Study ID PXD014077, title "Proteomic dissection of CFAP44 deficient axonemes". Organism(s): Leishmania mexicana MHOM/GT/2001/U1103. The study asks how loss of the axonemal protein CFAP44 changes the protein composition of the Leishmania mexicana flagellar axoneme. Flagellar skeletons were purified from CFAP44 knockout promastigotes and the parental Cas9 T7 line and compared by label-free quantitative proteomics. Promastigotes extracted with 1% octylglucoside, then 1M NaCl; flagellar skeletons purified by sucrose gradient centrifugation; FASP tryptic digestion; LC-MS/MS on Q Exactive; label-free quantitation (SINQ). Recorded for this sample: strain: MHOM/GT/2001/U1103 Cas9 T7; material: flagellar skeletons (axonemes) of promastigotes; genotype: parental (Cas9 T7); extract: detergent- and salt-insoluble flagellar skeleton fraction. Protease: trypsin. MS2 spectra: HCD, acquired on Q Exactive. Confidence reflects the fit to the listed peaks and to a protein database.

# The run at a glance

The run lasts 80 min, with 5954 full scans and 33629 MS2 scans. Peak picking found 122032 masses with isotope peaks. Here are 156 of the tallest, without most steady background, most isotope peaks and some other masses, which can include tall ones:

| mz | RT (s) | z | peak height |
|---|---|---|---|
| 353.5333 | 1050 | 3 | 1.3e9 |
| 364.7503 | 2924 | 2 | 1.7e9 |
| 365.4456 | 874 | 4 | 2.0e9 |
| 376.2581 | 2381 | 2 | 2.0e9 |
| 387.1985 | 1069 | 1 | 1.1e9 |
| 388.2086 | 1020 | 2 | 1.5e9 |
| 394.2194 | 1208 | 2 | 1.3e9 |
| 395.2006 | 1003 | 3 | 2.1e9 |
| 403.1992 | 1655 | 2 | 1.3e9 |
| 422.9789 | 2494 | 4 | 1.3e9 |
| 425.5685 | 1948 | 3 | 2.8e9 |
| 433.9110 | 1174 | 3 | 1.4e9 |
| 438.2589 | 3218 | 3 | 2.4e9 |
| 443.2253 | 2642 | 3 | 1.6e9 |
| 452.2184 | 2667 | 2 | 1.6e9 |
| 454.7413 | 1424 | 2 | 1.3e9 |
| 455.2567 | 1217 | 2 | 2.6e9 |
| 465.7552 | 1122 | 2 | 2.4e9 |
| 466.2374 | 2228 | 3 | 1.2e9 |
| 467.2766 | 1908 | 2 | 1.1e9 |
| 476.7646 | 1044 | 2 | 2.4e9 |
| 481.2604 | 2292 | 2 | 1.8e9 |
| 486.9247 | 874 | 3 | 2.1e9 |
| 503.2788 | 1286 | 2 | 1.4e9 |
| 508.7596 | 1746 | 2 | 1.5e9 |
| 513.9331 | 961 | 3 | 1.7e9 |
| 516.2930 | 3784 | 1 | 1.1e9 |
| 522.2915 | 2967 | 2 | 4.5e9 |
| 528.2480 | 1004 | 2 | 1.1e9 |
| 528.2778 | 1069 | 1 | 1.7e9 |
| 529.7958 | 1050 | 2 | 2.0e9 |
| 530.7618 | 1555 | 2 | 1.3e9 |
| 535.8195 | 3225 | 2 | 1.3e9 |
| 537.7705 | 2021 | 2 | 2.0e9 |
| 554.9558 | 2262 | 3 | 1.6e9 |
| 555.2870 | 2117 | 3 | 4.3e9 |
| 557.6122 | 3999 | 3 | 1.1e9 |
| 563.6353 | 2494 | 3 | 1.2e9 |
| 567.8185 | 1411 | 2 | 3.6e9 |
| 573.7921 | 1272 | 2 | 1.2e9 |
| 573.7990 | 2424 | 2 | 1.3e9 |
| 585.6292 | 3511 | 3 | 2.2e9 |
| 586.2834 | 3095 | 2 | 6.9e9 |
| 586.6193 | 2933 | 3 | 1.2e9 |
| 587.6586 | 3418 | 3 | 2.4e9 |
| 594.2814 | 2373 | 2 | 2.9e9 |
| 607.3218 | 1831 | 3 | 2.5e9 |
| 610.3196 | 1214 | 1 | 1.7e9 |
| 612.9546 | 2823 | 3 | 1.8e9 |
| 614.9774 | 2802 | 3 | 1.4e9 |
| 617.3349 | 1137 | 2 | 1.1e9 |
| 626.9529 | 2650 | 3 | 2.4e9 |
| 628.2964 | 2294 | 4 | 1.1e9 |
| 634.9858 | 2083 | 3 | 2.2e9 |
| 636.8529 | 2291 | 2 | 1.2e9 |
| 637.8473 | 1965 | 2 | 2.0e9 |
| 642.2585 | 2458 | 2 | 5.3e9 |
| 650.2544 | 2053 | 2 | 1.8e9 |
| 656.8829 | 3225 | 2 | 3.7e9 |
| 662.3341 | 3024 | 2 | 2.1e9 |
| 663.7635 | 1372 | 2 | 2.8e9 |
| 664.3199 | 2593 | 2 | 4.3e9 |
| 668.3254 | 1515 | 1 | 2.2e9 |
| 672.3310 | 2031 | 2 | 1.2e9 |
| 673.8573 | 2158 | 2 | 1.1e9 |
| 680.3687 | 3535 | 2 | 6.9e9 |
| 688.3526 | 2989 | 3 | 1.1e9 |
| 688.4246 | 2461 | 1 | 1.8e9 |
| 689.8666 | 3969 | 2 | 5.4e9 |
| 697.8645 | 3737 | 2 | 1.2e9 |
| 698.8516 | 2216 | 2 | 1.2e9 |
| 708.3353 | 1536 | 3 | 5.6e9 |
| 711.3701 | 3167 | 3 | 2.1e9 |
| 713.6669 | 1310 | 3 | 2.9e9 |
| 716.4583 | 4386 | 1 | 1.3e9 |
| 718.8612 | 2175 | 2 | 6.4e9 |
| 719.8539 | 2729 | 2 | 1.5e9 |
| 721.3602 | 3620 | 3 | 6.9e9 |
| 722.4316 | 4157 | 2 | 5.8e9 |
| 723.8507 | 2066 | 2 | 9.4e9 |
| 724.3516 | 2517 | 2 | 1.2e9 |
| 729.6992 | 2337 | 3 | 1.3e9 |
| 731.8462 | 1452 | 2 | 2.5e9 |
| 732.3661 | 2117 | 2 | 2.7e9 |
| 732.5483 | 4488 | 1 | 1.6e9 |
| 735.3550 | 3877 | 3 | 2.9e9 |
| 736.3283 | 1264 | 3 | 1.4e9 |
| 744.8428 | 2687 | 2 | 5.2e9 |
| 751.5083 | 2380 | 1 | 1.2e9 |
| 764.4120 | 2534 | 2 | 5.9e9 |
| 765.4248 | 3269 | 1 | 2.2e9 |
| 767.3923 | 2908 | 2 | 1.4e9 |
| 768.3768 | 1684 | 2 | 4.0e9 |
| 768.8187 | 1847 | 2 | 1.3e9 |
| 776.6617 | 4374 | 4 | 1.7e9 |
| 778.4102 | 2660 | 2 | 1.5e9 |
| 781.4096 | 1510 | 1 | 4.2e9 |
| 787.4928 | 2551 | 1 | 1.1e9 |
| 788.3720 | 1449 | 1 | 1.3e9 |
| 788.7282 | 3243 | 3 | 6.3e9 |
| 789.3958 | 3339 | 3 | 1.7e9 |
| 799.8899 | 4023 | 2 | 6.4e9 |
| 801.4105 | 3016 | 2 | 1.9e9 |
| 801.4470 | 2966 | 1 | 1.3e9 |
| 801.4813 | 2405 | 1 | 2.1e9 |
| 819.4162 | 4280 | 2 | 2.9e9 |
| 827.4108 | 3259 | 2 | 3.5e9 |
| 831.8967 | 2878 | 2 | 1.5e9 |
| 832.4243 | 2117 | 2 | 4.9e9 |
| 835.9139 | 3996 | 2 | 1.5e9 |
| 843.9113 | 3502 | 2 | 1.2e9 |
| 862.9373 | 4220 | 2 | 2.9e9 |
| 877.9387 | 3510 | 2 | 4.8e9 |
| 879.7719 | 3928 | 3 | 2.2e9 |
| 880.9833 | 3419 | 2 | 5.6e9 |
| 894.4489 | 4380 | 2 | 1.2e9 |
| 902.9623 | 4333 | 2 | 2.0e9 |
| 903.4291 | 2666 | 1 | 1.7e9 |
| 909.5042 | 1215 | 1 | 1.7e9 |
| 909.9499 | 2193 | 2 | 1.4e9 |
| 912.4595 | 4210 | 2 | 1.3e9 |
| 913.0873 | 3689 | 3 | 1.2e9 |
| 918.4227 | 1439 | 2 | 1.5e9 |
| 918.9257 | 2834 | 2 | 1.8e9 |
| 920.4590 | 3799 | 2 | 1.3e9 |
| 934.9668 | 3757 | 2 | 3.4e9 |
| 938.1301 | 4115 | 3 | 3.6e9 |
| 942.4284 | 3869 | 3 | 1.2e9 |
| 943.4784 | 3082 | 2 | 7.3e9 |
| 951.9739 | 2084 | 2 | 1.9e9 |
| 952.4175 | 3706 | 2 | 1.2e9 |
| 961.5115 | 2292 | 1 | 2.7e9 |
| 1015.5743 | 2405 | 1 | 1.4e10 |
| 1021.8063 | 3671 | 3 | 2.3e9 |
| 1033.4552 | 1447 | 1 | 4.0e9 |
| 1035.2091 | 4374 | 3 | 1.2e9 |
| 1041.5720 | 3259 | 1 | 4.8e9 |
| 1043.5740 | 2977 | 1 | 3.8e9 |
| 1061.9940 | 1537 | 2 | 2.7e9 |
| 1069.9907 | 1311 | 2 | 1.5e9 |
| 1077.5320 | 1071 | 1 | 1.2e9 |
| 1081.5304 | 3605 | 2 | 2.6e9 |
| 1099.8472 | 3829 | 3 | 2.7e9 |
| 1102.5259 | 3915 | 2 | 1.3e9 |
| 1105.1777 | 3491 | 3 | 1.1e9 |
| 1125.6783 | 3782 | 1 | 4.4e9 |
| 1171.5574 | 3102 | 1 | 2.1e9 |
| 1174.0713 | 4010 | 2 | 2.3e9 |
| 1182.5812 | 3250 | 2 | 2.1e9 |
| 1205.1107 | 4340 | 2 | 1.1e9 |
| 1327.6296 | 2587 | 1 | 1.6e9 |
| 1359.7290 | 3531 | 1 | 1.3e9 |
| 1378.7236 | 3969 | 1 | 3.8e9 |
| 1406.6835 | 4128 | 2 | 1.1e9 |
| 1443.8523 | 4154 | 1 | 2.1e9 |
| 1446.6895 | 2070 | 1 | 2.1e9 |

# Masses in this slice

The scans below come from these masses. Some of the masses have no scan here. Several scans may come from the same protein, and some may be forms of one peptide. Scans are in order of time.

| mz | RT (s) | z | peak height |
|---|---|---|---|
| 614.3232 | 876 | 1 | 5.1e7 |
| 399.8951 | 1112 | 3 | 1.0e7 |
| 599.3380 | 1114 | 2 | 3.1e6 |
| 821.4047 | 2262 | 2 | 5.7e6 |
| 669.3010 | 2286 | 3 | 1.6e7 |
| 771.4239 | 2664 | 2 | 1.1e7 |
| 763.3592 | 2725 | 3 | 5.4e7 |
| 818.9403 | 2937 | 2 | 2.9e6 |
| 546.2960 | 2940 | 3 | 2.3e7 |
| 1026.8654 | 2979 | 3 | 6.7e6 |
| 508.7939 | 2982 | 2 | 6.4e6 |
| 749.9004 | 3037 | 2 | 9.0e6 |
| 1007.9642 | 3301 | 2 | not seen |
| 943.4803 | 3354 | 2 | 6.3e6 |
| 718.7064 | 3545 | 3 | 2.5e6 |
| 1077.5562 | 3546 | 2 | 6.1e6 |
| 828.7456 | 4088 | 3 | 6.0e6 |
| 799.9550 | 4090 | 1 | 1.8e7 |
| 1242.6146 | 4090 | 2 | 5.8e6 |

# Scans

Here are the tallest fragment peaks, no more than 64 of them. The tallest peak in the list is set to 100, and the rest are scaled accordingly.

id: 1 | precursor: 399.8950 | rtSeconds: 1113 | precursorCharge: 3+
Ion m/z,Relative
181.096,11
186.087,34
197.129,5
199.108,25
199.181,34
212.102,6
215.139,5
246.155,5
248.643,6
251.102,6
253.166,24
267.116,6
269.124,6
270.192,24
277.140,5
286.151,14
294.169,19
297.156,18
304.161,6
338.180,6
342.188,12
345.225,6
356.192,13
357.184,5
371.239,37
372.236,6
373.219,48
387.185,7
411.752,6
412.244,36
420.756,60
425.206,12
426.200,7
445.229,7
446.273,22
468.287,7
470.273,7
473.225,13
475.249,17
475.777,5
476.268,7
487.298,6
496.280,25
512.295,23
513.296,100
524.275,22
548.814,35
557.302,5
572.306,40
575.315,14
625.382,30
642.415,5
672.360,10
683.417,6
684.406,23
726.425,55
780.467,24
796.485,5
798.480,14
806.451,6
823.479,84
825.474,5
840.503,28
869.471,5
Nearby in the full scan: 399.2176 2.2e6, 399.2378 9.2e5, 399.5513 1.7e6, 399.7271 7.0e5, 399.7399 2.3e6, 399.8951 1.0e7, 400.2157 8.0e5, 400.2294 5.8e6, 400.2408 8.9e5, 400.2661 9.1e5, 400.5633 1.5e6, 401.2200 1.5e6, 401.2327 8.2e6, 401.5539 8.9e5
ID: TAGQPTLRPTR
How sure: 99%
Other contenders: none close
Annotated peaks:
  181.096 int. PT-H2O
  186.087 int. GQ
  197.129 int. TL-H2O
  199.108 int. PT
  212.102 b3-H2O+
  215.139 int. TL
  270.192 int. LR
  356.192 y3-NH3+
  371.239 int. TLR
  373.219 y3+
  411.752 y7-H2O++
  412.244 y7-NH3++
  420.756 y7++
  475.777 y8-H2O++
  476.268 y8-NH3++
  512.295 y4-NH3+
  513.296 y9++
  548.814 y10++
  625.382 y5-NH3+
  642.415 y5+
  726.425 y6-NH3+
  823.479 y7-NH3+
  840.503 y7+

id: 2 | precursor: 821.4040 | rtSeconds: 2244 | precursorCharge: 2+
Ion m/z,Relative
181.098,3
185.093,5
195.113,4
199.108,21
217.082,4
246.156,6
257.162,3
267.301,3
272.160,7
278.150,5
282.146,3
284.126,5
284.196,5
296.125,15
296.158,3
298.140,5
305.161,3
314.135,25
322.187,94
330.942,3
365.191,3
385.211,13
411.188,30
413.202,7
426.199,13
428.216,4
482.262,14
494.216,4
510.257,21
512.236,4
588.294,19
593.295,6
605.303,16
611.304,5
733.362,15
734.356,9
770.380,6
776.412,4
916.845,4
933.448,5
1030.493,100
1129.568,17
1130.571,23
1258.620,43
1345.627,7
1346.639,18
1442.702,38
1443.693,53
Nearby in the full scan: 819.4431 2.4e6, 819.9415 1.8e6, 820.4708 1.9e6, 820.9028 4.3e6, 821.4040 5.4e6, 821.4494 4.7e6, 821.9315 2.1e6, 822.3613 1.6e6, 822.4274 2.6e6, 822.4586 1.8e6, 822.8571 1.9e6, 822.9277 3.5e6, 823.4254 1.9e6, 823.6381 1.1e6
ID: TPPSEVPAEQPADFR picked at isotope +1
How sure: 99%
Other contenders: none close
Annotated peaks:
  181.098 b2-H2O+
  185.093 int. PS
  195.113 int. PP
  199.108 b2+
  217.082 int. SE
  278.150 b3-H2O+
  282.146 int. PPS
  284.126 int. PAD
  296.125 int. PSE-H2O
  296.158 b3+
  298.140 int. PAE
  305.161 y2-NH3+
  314.135 int. PSE
  322.187 y2+
  411.188 int. PPSE
  413.202 int. PSEV
  426.199 int. PAEQ
  494.216 b5-H2O+
  510.257 int. PPSEV
  512.236 b5+
  593.295 b6-H2O+
  605.303 y5+
  611.304 b6+
  733.362 y6+
  770.380 y14++
  933.448 y8+
  1030.493 y9+
  1129.568 y10+
  1130.571 y10+ M+1
  1258.620 y11+
  1345.627 y12+
  1346.639 y12+ M+1
  1442.702 y13+
  1443.693 y13+ M+1

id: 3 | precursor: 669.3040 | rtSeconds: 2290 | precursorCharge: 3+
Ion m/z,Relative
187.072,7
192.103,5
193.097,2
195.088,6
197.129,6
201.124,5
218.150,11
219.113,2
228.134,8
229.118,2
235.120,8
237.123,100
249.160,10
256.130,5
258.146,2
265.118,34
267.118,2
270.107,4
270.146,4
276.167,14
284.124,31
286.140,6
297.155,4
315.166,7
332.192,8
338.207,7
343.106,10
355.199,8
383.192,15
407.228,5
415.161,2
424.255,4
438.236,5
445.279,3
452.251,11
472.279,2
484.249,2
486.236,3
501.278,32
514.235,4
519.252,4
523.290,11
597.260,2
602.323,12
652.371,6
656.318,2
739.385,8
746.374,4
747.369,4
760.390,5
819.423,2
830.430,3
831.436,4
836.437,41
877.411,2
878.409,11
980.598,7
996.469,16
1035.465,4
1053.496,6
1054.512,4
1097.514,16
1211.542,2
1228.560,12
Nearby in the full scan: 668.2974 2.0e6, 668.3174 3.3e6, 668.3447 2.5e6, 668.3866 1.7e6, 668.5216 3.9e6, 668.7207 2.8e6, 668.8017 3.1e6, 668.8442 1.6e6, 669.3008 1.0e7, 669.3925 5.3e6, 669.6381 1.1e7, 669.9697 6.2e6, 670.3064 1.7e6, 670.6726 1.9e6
ID: TYMPGEVMTC[Carbamidomethyl]PHTPASAR
How sure: 90%
Other contenders: none close
Annotated peaks:
  187.072 int. GE
  201.124 int. EV-CO
  229.118 int. EV
  235.120 int. PH
  237.123 a2+
  256.130 int. PAS
  265.118 b2+
  270.146 int. TPA
  284.124 int. PGE
  286.140 int. GEV
  383.192 int. PGEV
  415.161 int. MPGE
  484.249 y5-NH3+
  501.278 y5+
  514.235 int. PGEVM
  602.323 y6+
  739.385 y7+
  836.437 y8+
  996.469 y9+
  1097.514 y10+
  1228.560 y11+

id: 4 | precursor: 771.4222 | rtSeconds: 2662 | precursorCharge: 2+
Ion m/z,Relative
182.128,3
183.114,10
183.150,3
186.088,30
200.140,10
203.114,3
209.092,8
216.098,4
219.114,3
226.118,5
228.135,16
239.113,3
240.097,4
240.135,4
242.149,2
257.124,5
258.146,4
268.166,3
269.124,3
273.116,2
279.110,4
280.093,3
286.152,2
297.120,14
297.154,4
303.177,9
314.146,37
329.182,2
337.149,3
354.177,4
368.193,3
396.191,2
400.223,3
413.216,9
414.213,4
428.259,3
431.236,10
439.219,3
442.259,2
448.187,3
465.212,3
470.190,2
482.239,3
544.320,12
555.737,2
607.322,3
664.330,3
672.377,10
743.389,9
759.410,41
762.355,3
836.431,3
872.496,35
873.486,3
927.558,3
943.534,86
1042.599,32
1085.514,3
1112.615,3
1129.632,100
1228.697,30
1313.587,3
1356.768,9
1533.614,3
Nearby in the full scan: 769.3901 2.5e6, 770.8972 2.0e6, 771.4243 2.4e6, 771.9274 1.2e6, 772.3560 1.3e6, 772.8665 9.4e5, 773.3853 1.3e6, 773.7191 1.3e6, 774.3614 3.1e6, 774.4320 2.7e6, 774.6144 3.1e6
ID: GQQVSVALSQLQQR
How sure: 99%
Other contenders: none close
Annotated peaks:
  186.088 b2+
  200.140 int. QV-CO
  216.098 int. SQ
  228.135 int. QV
  240.135 int. SVA-H2O
  242.149 int. QL
  257.124 int. QQ
  258.146 int. SVA
  286.152 a3+
  297.120 b3-NH3+
  303.177 y2+
  314.146 b3+
  329.182 int. LSQ
  396.191 b4-NH3+
  413.216 b4+
  414.213 y3-NH3+
  431.236 y3+
  482.239 b5-H2O+
  544.320 y4+
  672.377 y5+
  759.410 y6+
  872.496 y7+
  943.534 y8+
  1042.599 y9+
  1112.615 y10-NH3+
  1129.632 y10+
  1228.697 y11+
  1356.768 y12+

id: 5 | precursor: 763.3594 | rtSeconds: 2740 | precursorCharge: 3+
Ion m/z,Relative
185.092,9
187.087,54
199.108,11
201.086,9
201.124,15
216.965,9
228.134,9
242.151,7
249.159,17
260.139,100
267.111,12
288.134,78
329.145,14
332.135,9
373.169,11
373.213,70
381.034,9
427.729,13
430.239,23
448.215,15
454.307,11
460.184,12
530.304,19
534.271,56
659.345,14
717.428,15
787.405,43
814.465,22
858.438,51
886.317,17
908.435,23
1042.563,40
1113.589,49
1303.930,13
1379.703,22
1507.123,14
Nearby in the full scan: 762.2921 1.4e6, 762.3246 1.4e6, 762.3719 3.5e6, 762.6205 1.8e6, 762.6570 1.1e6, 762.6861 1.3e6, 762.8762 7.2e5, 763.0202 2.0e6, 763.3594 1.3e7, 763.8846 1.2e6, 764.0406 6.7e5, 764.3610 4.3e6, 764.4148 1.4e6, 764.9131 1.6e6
ID: TWMAEQC[Carbamidomethyl]HEAALAQEINQR picked at isotope +2
How sure: 90%
Other contenders: none close
Annotated peaks:
  201.086 int. AE
  228.134 int. IN
  260.139 a2+
  288.134 b2+
  329.145 int. AEQ
  460.184 int. MAEQ
  530.304 y4+
  659.345 y5+
  787.405 y6+
  858.438 y7+
  1042.563 y9+
  1379.703 y12+

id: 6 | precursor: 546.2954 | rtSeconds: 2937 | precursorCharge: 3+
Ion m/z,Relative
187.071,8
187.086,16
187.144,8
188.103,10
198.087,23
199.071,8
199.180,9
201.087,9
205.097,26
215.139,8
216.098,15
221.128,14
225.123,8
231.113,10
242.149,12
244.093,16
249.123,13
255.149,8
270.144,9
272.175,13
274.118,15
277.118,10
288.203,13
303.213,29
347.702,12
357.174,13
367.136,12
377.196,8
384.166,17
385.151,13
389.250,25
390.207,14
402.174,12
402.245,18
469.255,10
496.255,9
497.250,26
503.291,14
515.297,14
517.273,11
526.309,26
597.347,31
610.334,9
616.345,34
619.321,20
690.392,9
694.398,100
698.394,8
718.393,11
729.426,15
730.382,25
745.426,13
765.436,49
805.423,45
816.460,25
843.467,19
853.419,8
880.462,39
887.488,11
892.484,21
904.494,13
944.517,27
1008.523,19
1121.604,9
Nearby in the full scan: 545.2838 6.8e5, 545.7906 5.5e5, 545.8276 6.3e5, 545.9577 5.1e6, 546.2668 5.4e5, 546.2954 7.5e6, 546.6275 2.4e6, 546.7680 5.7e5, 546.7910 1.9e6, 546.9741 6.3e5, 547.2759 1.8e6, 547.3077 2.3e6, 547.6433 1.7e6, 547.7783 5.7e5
ID: QSWLLQDAPAHTIR picked at isotope +1
How sure: 99%
Other contenders: none close
Annotated peaks:
  187.071 int. DA
  187.144 int. TI-CO
  188.103 a2+
  198.087 b2-H2O+
  199.071 b2-NH3+
  215.139 int. TI
  216.098 b2+
  242.149 int. LQ
  244.093 int. QD
  274.118 int. SW
  288.203 y2+
  347.702 y6++
  357.174 int. LQD
  377.196 int. APAH
  384.166 b3-H2O+
  385.151 b3-NH3+
  389.250 y3+
  402.174 b3+
  496.255 y9-NH3++
  497.250 b4-H2O+
  526.309 y4+
  597.347 y5+
  610.334 b5-H2O+
  694.398 y6+
  765.436 y7+
  853.419 b7-H2O+
  880.462 y8+
  1008.523 y9+
  1121.604 y10+

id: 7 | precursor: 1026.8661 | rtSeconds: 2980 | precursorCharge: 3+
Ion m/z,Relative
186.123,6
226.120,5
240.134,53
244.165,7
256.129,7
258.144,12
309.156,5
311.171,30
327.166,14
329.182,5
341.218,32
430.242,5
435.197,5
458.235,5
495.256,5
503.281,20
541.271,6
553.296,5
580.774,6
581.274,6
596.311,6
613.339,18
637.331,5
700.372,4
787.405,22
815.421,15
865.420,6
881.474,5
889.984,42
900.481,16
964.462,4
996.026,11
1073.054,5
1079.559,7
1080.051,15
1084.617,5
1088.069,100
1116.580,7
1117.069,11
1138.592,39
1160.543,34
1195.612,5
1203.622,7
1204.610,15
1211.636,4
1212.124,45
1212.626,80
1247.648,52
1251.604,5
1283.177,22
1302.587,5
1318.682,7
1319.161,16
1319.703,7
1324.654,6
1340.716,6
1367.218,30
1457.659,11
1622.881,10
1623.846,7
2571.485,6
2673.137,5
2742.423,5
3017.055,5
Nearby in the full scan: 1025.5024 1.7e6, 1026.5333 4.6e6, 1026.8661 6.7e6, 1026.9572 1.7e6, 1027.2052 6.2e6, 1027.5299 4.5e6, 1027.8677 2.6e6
ID: LGSSPAAAFTPSPDRPGQQQALLSSPGNAVR picked at isotope +1
How sure: 99%
Other contenders: none close
Annotated peaks:
  240.134 b3-H2O+
  256.129 int. SPA
  258.144 b3+
  311.171 int. PAAA
  327.166 b4-H2O+
  495.256 b6-H2O+
  596.311 y6-NH3+
  613.339 y6+
  637.331 b8-H2O+
  700.372 y7+
  787.405 y8+
  881.474 y17-NH3++
  889.984 y17++
  900.481 y9+
  996.026 y19++
  1079.559 y21-NH3++
  1080.051 y21-NH3++ M+1
  1084.617 y11+
  1088.069 y21++
  1138.592 y22++
  1203.622 y23-NH3++
  1212.124 y23++
  1212.626 y23++ M+1
  1247.648 y24++
  1283.177 y25++
  1318.682 y26++
  1340.716 y13+
  1367.218 y27++
  1622.881 y16+

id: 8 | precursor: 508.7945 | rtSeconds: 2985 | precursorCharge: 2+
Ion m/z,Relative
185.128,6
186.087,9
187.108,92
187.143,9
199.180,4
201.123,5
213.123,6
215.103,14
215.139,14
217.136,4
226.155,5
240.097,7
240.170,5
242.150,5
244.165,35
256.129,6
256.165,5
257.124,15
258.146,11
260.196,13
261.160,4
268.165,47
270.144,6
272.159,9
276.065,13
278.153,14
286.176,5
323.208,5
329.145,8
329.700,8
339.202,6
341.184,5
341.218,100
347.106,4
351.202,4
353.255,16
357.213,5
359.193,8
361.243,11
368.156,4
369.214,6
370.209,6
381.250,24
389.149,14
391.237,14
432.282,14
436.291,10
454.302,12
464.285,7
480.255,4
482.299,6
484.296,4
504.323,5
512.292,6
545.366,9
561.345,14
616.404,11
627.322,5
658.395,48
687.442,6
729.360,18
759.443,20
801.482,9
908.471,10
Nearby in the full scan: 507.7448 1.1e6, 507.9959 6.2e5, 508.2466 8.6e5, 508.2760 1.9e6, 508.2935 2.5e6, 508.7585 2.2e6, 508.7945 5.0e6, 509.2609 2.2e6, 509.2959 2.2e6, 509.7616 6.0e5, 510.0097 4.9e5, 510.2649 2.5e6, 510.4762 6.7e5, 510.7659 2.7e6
ID: SGITPGLLMK
How sure: 99%
Other contenders: none close
Annotated peaks:
  258.146 b3+
  278.153 y2+
  329.700 y6++
  341.184 b4-H2O+
  359.193 b4+
  391.237 y3+
  504.323 y4+
  561.345 y5+
  658.395 y6+
  759.443 y7+

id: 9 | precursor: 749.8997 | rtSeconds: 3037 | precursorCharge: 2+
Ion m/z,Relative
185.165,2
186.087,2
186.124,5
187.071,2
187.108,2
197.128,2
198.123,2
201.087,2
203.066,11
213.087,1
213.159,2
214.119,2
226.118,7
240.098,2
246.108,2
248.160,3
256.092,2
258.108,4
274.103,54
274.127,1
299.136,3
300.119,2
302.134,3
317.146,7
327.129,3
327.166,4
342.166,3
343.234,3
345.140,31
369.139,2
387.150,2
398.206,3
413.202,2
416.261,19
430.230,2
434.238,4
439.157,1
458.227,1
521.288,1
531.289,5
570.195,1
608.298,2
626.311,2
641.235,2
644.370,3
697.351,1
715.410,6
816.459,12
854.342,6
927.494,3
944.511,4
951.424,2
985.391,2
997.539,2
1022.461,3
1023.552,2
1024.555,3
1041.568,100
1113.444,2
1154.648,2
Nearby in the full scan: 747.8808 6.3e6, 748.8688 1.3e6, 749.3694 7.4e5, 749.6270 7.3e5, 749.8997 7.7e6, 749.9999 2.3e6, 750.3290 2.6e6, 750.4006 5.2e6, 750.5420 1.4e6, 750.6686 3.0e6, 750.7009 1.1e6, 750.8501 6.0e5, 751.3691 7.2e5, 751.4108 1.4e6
ID: SDAAIPQTALDAVAR
How sure: 99%
Other contenders: none close
Annotated peaks:
  187.071 int. DA
  198.123 int. PQ-CO
  203.066 b2+
  226.118 int. PQ
  246.108 a3+
  256.092 b3-H2O+
  258.108 int. DAA
  274.103 b3+
  317.146 a4+
  327.129 b4-H2O+
  327.166 int. PQT
  345.140 b4+
  398.206 int. PQTA
  416.261 y4+
  430.230 a5+
  458.227 b5+
  521.288 y10++
  531.289 y5+
  626.311 int. PQTALD
  644.370 y6+
  715.410 y7+
  816.459 y8+
  927.494 y9-NH3+
  944.511 y9+
  1023.552 y10-H2O+
  1041.568 y10+
  1154.648 y11+

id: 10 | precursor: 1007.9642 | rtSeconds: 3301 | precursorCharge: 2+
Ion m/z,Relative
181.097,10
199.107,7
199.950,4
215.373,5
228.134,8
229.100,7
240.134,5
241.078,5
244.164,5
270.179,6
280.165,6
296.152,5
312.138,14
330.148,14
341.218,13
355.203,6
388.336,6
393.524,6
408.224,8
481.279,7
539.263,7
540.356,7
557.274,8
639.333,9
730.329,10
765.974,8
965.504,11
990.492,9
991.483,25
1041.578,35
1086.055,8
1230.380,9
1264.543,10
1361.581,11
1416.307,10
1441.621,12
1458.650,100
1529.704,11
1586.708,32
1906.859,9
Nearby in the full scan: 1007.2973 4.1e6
ID: MPTVGAPPGGC[Carbamidomethyl]TSYLMYGR
How sure: 90%
Other contenders: none close
Annotated peaks:
  181.097 int. PT-H2O
  199.107 int. PT
  228.134 int. VGA
  229.100 b2+
  312.138 b3-H2O+
  330.148 b3+
  539.263 b6-H2O+
  557.274 b6+
  639.333 y5+
  1264.543 y11+
  1441.621 y13-NH3+
  1458.650 y13+
  1586.708 y15+

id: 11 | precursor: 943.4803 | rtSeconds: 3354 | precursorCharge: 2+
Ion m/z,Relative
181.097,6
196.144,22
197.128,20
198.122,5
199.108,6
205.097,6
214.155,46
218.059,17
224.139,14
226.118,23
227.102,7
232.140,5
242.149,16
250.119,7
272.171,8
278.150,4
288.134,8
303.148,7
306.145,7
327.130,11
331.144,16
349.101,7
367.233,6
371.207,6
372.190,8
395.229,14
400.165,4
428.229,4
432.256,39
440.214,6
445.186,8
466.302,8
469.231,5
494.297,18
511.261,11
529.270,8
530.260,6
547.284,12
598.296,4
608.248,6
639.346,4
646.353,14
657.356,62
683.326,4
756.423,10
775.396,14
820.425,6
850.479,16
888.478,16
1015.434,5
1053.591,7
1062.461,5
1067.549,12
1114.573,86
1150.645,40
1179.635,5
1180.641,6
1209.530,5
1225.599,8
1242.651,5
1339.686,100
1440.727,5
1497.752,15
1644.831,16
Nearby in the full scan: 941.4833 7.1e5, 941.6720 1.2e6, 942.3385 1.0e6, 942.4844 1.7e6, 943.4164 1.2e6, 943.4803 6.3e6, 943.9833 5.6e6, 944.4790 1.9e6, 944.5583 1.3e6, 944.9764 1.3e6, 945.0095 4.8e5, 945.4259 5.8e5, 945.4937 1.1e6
ID: QIFGTPQPEIEVDTVGR
How sure: 90%
Other contenders: none close
Annotated peaks:
  181.097 int. TP-H2O
  198.122 int. PQ-CO
  199.108 int. TP
  205.097 int. FG
  214.155 a2+
  224.139 b2-H2O+
  226.118 int. PQ
  227.102 int. PE
  232.140 y2+
  242.149 b2+
  288.134 int. FGT-H2O
  306.145 int. FGT
  371.207 b3-H2O+
  372.190 b3-NH3+
  428.229 b4-H2O+
  432.256 y4+
  469.231 int. PEIE
  529.270 b5-H2O+
  530.260 b5-NH3+
  547.284 b5+
  646.353 y6+
  683.326 int. PEIEVD
  775.396 y7+
  888.478 y8+
  1114.573 y10+
  1225.599 y11-NH3+
  1339.686 b12+
  1440.727 y13+
  1497.752 y14+
  1644.831 y15+
Likely also present: C[Carbamidomethyl]GINYQPPTVVPGGDLAK/2 at m/z 943.48, with b2+ 218.059, b3+ 331.144, b4+ 445.186, b5+ 608.248, y7+ 657.356, y8+ 756.423, y11+ 1053.591, y12+ 1150.645

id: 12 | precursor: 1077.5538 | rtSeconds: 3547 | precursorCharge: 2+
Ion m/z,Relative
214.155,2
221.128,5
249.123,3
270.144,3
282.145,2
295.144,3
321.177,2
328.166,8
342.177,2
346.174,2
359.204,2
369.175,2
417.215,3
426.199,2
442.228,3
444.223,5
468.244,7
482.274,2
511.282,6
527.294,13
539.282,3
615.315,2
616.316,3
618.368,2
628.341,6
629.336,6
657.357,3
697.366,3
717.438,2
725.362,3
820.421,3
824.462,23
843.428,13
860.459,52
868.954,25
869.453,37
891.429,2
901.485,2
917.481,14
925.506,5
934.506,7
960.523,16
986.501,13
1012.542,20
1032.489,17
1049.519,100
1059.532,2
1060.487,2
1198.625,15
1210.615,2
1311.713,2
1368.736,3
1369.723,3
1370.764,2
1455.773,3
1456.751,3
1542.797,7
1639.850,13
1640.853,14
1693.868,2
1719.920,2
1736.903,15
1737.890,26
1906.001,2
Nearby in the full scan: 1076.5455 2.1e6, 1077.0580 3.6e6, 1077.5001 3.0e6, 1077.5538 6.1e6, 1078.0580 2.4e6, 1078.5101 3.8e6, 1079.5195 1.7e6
ID: FTPAPPSSGLWSTPVTPAPSR picked at isotope +1
How sure: 99%
Other contenders: none close
Annotated peaks:
  221.128 a2+
  249.123 b2+
  270.144 int. TPA
  282.145 int. PPS
  328.166 b3-H2O+
  342.177 y3-NH3+
  346.174 b3+
  359.204 y3+
  369.175 int. PPSS
  417.215 b4+
  426.199 int. PPSSG
  442.228 int. PSSGL
  444.223 int. SGLW
  527.294 y5+
  539.282 int. PPSSGL
  628.341 y6+
  820.421 y16++
  824.462 y8+
  868.954 y17++
  869.453 y17++ M+1
  925.506 y9+
  1012.542 y10+
  1198.625 y11+
  1311.713 y12+
  1368.736 y13+
  1455.773 y14+
  1542.797 y15+
  1639.850 y16+
  1640.853 y16+ M+1
  1736.903 y17+

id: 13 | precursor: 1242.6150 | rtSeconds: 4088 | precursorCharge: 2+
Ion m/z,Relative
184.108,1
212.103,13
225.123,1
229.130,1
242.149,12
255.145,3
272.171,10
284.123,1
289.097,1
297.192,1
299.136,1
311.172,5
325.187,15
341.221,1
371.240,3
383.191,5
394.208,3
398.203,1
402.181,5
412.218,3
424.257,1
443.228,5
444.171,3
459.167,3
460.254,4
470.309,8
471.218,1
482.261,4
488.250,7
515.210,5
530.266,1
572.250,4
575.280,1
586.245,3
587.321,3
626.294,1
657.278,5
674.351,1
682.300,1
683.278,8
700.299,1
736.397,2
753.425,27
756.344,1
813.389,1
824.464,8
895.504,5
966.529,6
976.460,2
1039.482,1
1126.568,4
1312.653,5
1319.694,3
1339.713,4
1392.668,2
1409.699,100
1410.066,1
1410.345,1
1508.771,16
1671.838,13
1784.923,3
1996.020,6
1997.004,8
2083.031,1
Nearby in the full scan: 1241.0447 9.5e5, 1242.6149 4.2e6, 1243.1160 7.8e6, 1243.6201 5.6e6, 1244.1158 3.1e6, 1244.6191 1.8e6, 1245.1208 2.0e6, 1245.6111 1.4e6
ID: LQC[Carbamidomethyl]SPNLYVPWC[Carbamidomethyl]AAAPGEVVPR
How sure: 99%
Other contenders: none close
Annotated peaks:
  184.108 int. PN-CO
  212.103 int. PN
  225.123 b2-NH3+
  242.149 b2+
  255.145 y2-NH3+
  272.171 y2+
  284.123 int. PGE
  289.097 int. QC[Carbamidomethyl]
  299.136 int. SPN
  311.172 int. AAAP
  325.187 int. PNL
  371.240 y3+
  383.191 int. PGEV
  402.181 b3+
  412.218 int. SPNL
  444.171 int. PWC[Carbamidomethyl]
  459.167 int. C[Carbamidomethyl]SPN
  470.309 y4+
  482.261 int. PGEVV
  488.250 int. PNLY
  515.210 int. PWC[Carbamidomethyl]A
  586.245 int. PWC[Carbamidomethyl]AA
  587.321 int. PNLYV
  657.278 int. PWC[Carbamidomethyl]AAA
  682.300 b6-H2O+
  683.278 b6-NH3+
  700.299 b6+
  736.397 y7-NH3+
  753.425 y7+
  813.389 b7+
  824.464 y8+
  895.504 y9+
  966.529 y10+
  976.460 b8+
  1126.568 y11+
  1312.653 y12+
  1392.668 y13-NH3+
  1409.699 y13+
  1508.771 y14+
  1671.838 y15+
  1784.923 y16+
  1996.020 y18+
  2083.031 y19+

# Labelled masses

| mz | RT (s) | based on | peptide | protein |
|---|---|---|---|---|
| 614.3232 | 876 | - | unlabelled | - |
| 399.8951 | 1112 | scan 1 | TAGQPTLRPTR | Cyclic nucleotide-binding domain-containing protein (E9ALW8) |
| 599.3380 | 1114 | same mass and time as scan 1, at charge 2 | TAGQPTLRPTR | Cyclic nucleotide-binding domain-containing protein (E9ALW8) |
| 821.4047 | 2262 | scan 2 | TPPSEVPAEQPADFR picked at isotope +1 | Cyclic nucleotide-binding domain-containing protein (E9ALW8) |
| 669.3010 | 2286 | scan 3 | TYMPGEVMTC[Carbamidomethyl]PHTPASAR | Cyclic nucleotide-binding domain-containing protein (E9ALW8) |
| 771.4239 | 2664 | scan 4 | GQQVSVALSQLQQR | Cyclic nucleotide-binding domain-containing protein (E9ALW8) |
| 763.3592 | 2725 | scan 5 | TWMAEQC[Carbamidomethyl]HEAALAQEINQR picked at isotope +2 | Cyclic nucleotide-binding domain-containing protein (E9ALW8) |
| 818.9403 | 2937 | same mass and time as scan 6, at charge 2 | QSWLLQDAPAHTIR picked at isotope +1 | Cyclic nucleotide-binding domain-containing protein (E9ALW8) |
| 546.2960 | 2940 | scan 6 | QSWLLQDAPAHTIR picked at isotope +1 | Cyclic nucleotide-binding domain-containing protein (E9ALW8) |
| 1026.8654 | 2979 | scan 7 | LGSSPAAAFTPSPDRPGQQQALLSSPGNAVR picked at isotope +1 | Cyclic nucleotide-binding domain-containing protein (E9ALW8) |
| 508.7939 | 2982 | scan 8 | SGITPGLLMK | Cyclic nucleotide-binding domain-containing protein (E9ALW8) |
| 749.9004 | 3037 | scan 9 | SDAAIPQTALDAVAR | Cyclic nucleotide-binding domain-containing protein (E9ALW8) |
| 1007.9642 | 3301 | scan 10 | MPTVGAPPGGC[Carbamidomethyl]TSYLMYGR | Cyclic nucleotide-binding domain-containing protein (E9ALW8) |
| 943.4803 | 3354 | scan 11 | QIFGTPQPEIEVDTVGR | Cyclic nucleotide-binding domain-containing protein (E9ALW8) |
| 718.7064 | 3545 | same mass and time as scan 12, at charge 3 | FTPAPPSSGLWSTPVTPAPSR picked at isotope +1 | Cyclic nucleotide-binding domain-containing protein (E9ALW8) |
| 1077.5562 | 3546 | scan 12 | FTPAPPSSGLWSTPVTPAPSR picked at isotope +1 | Cyclic nucleotide-binding domain-containing protein (E9ALW8) |
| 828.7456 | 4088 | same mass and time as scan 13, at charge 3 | LQC[Carbamidomethyl]SPNLYVPWC[Carbamidomethyl]AAAPGEVVPR | Cyclic nucleotide-binding domain-containing protein (E9ALW8) |
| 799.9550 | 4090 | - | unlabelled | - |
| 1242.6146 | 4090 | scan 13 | LQC[Carbamidomethyl]SPNLYVPWC[Carbamidomethyl]AAAPGEVVPR | Cyclic nucleotide-binding domain-containing protein (E9ALW8) |

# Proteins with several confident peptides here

- Scans 1, 2, 3, 4, 5, 6, 7, 8, 9, 10, 11, 12 and 13: 13 peptides of Cyclic nucleotide-binding domain-containing protein (LMXM_08_29_1040, E9ALW8). These scans cover residues 297-307, 393-414, 445-458, 468-485, 503-512, 746-762, 765-783, 818-832, 844-857, 981-999, 1227-1257 and 1848-1883 of its 1898 residues.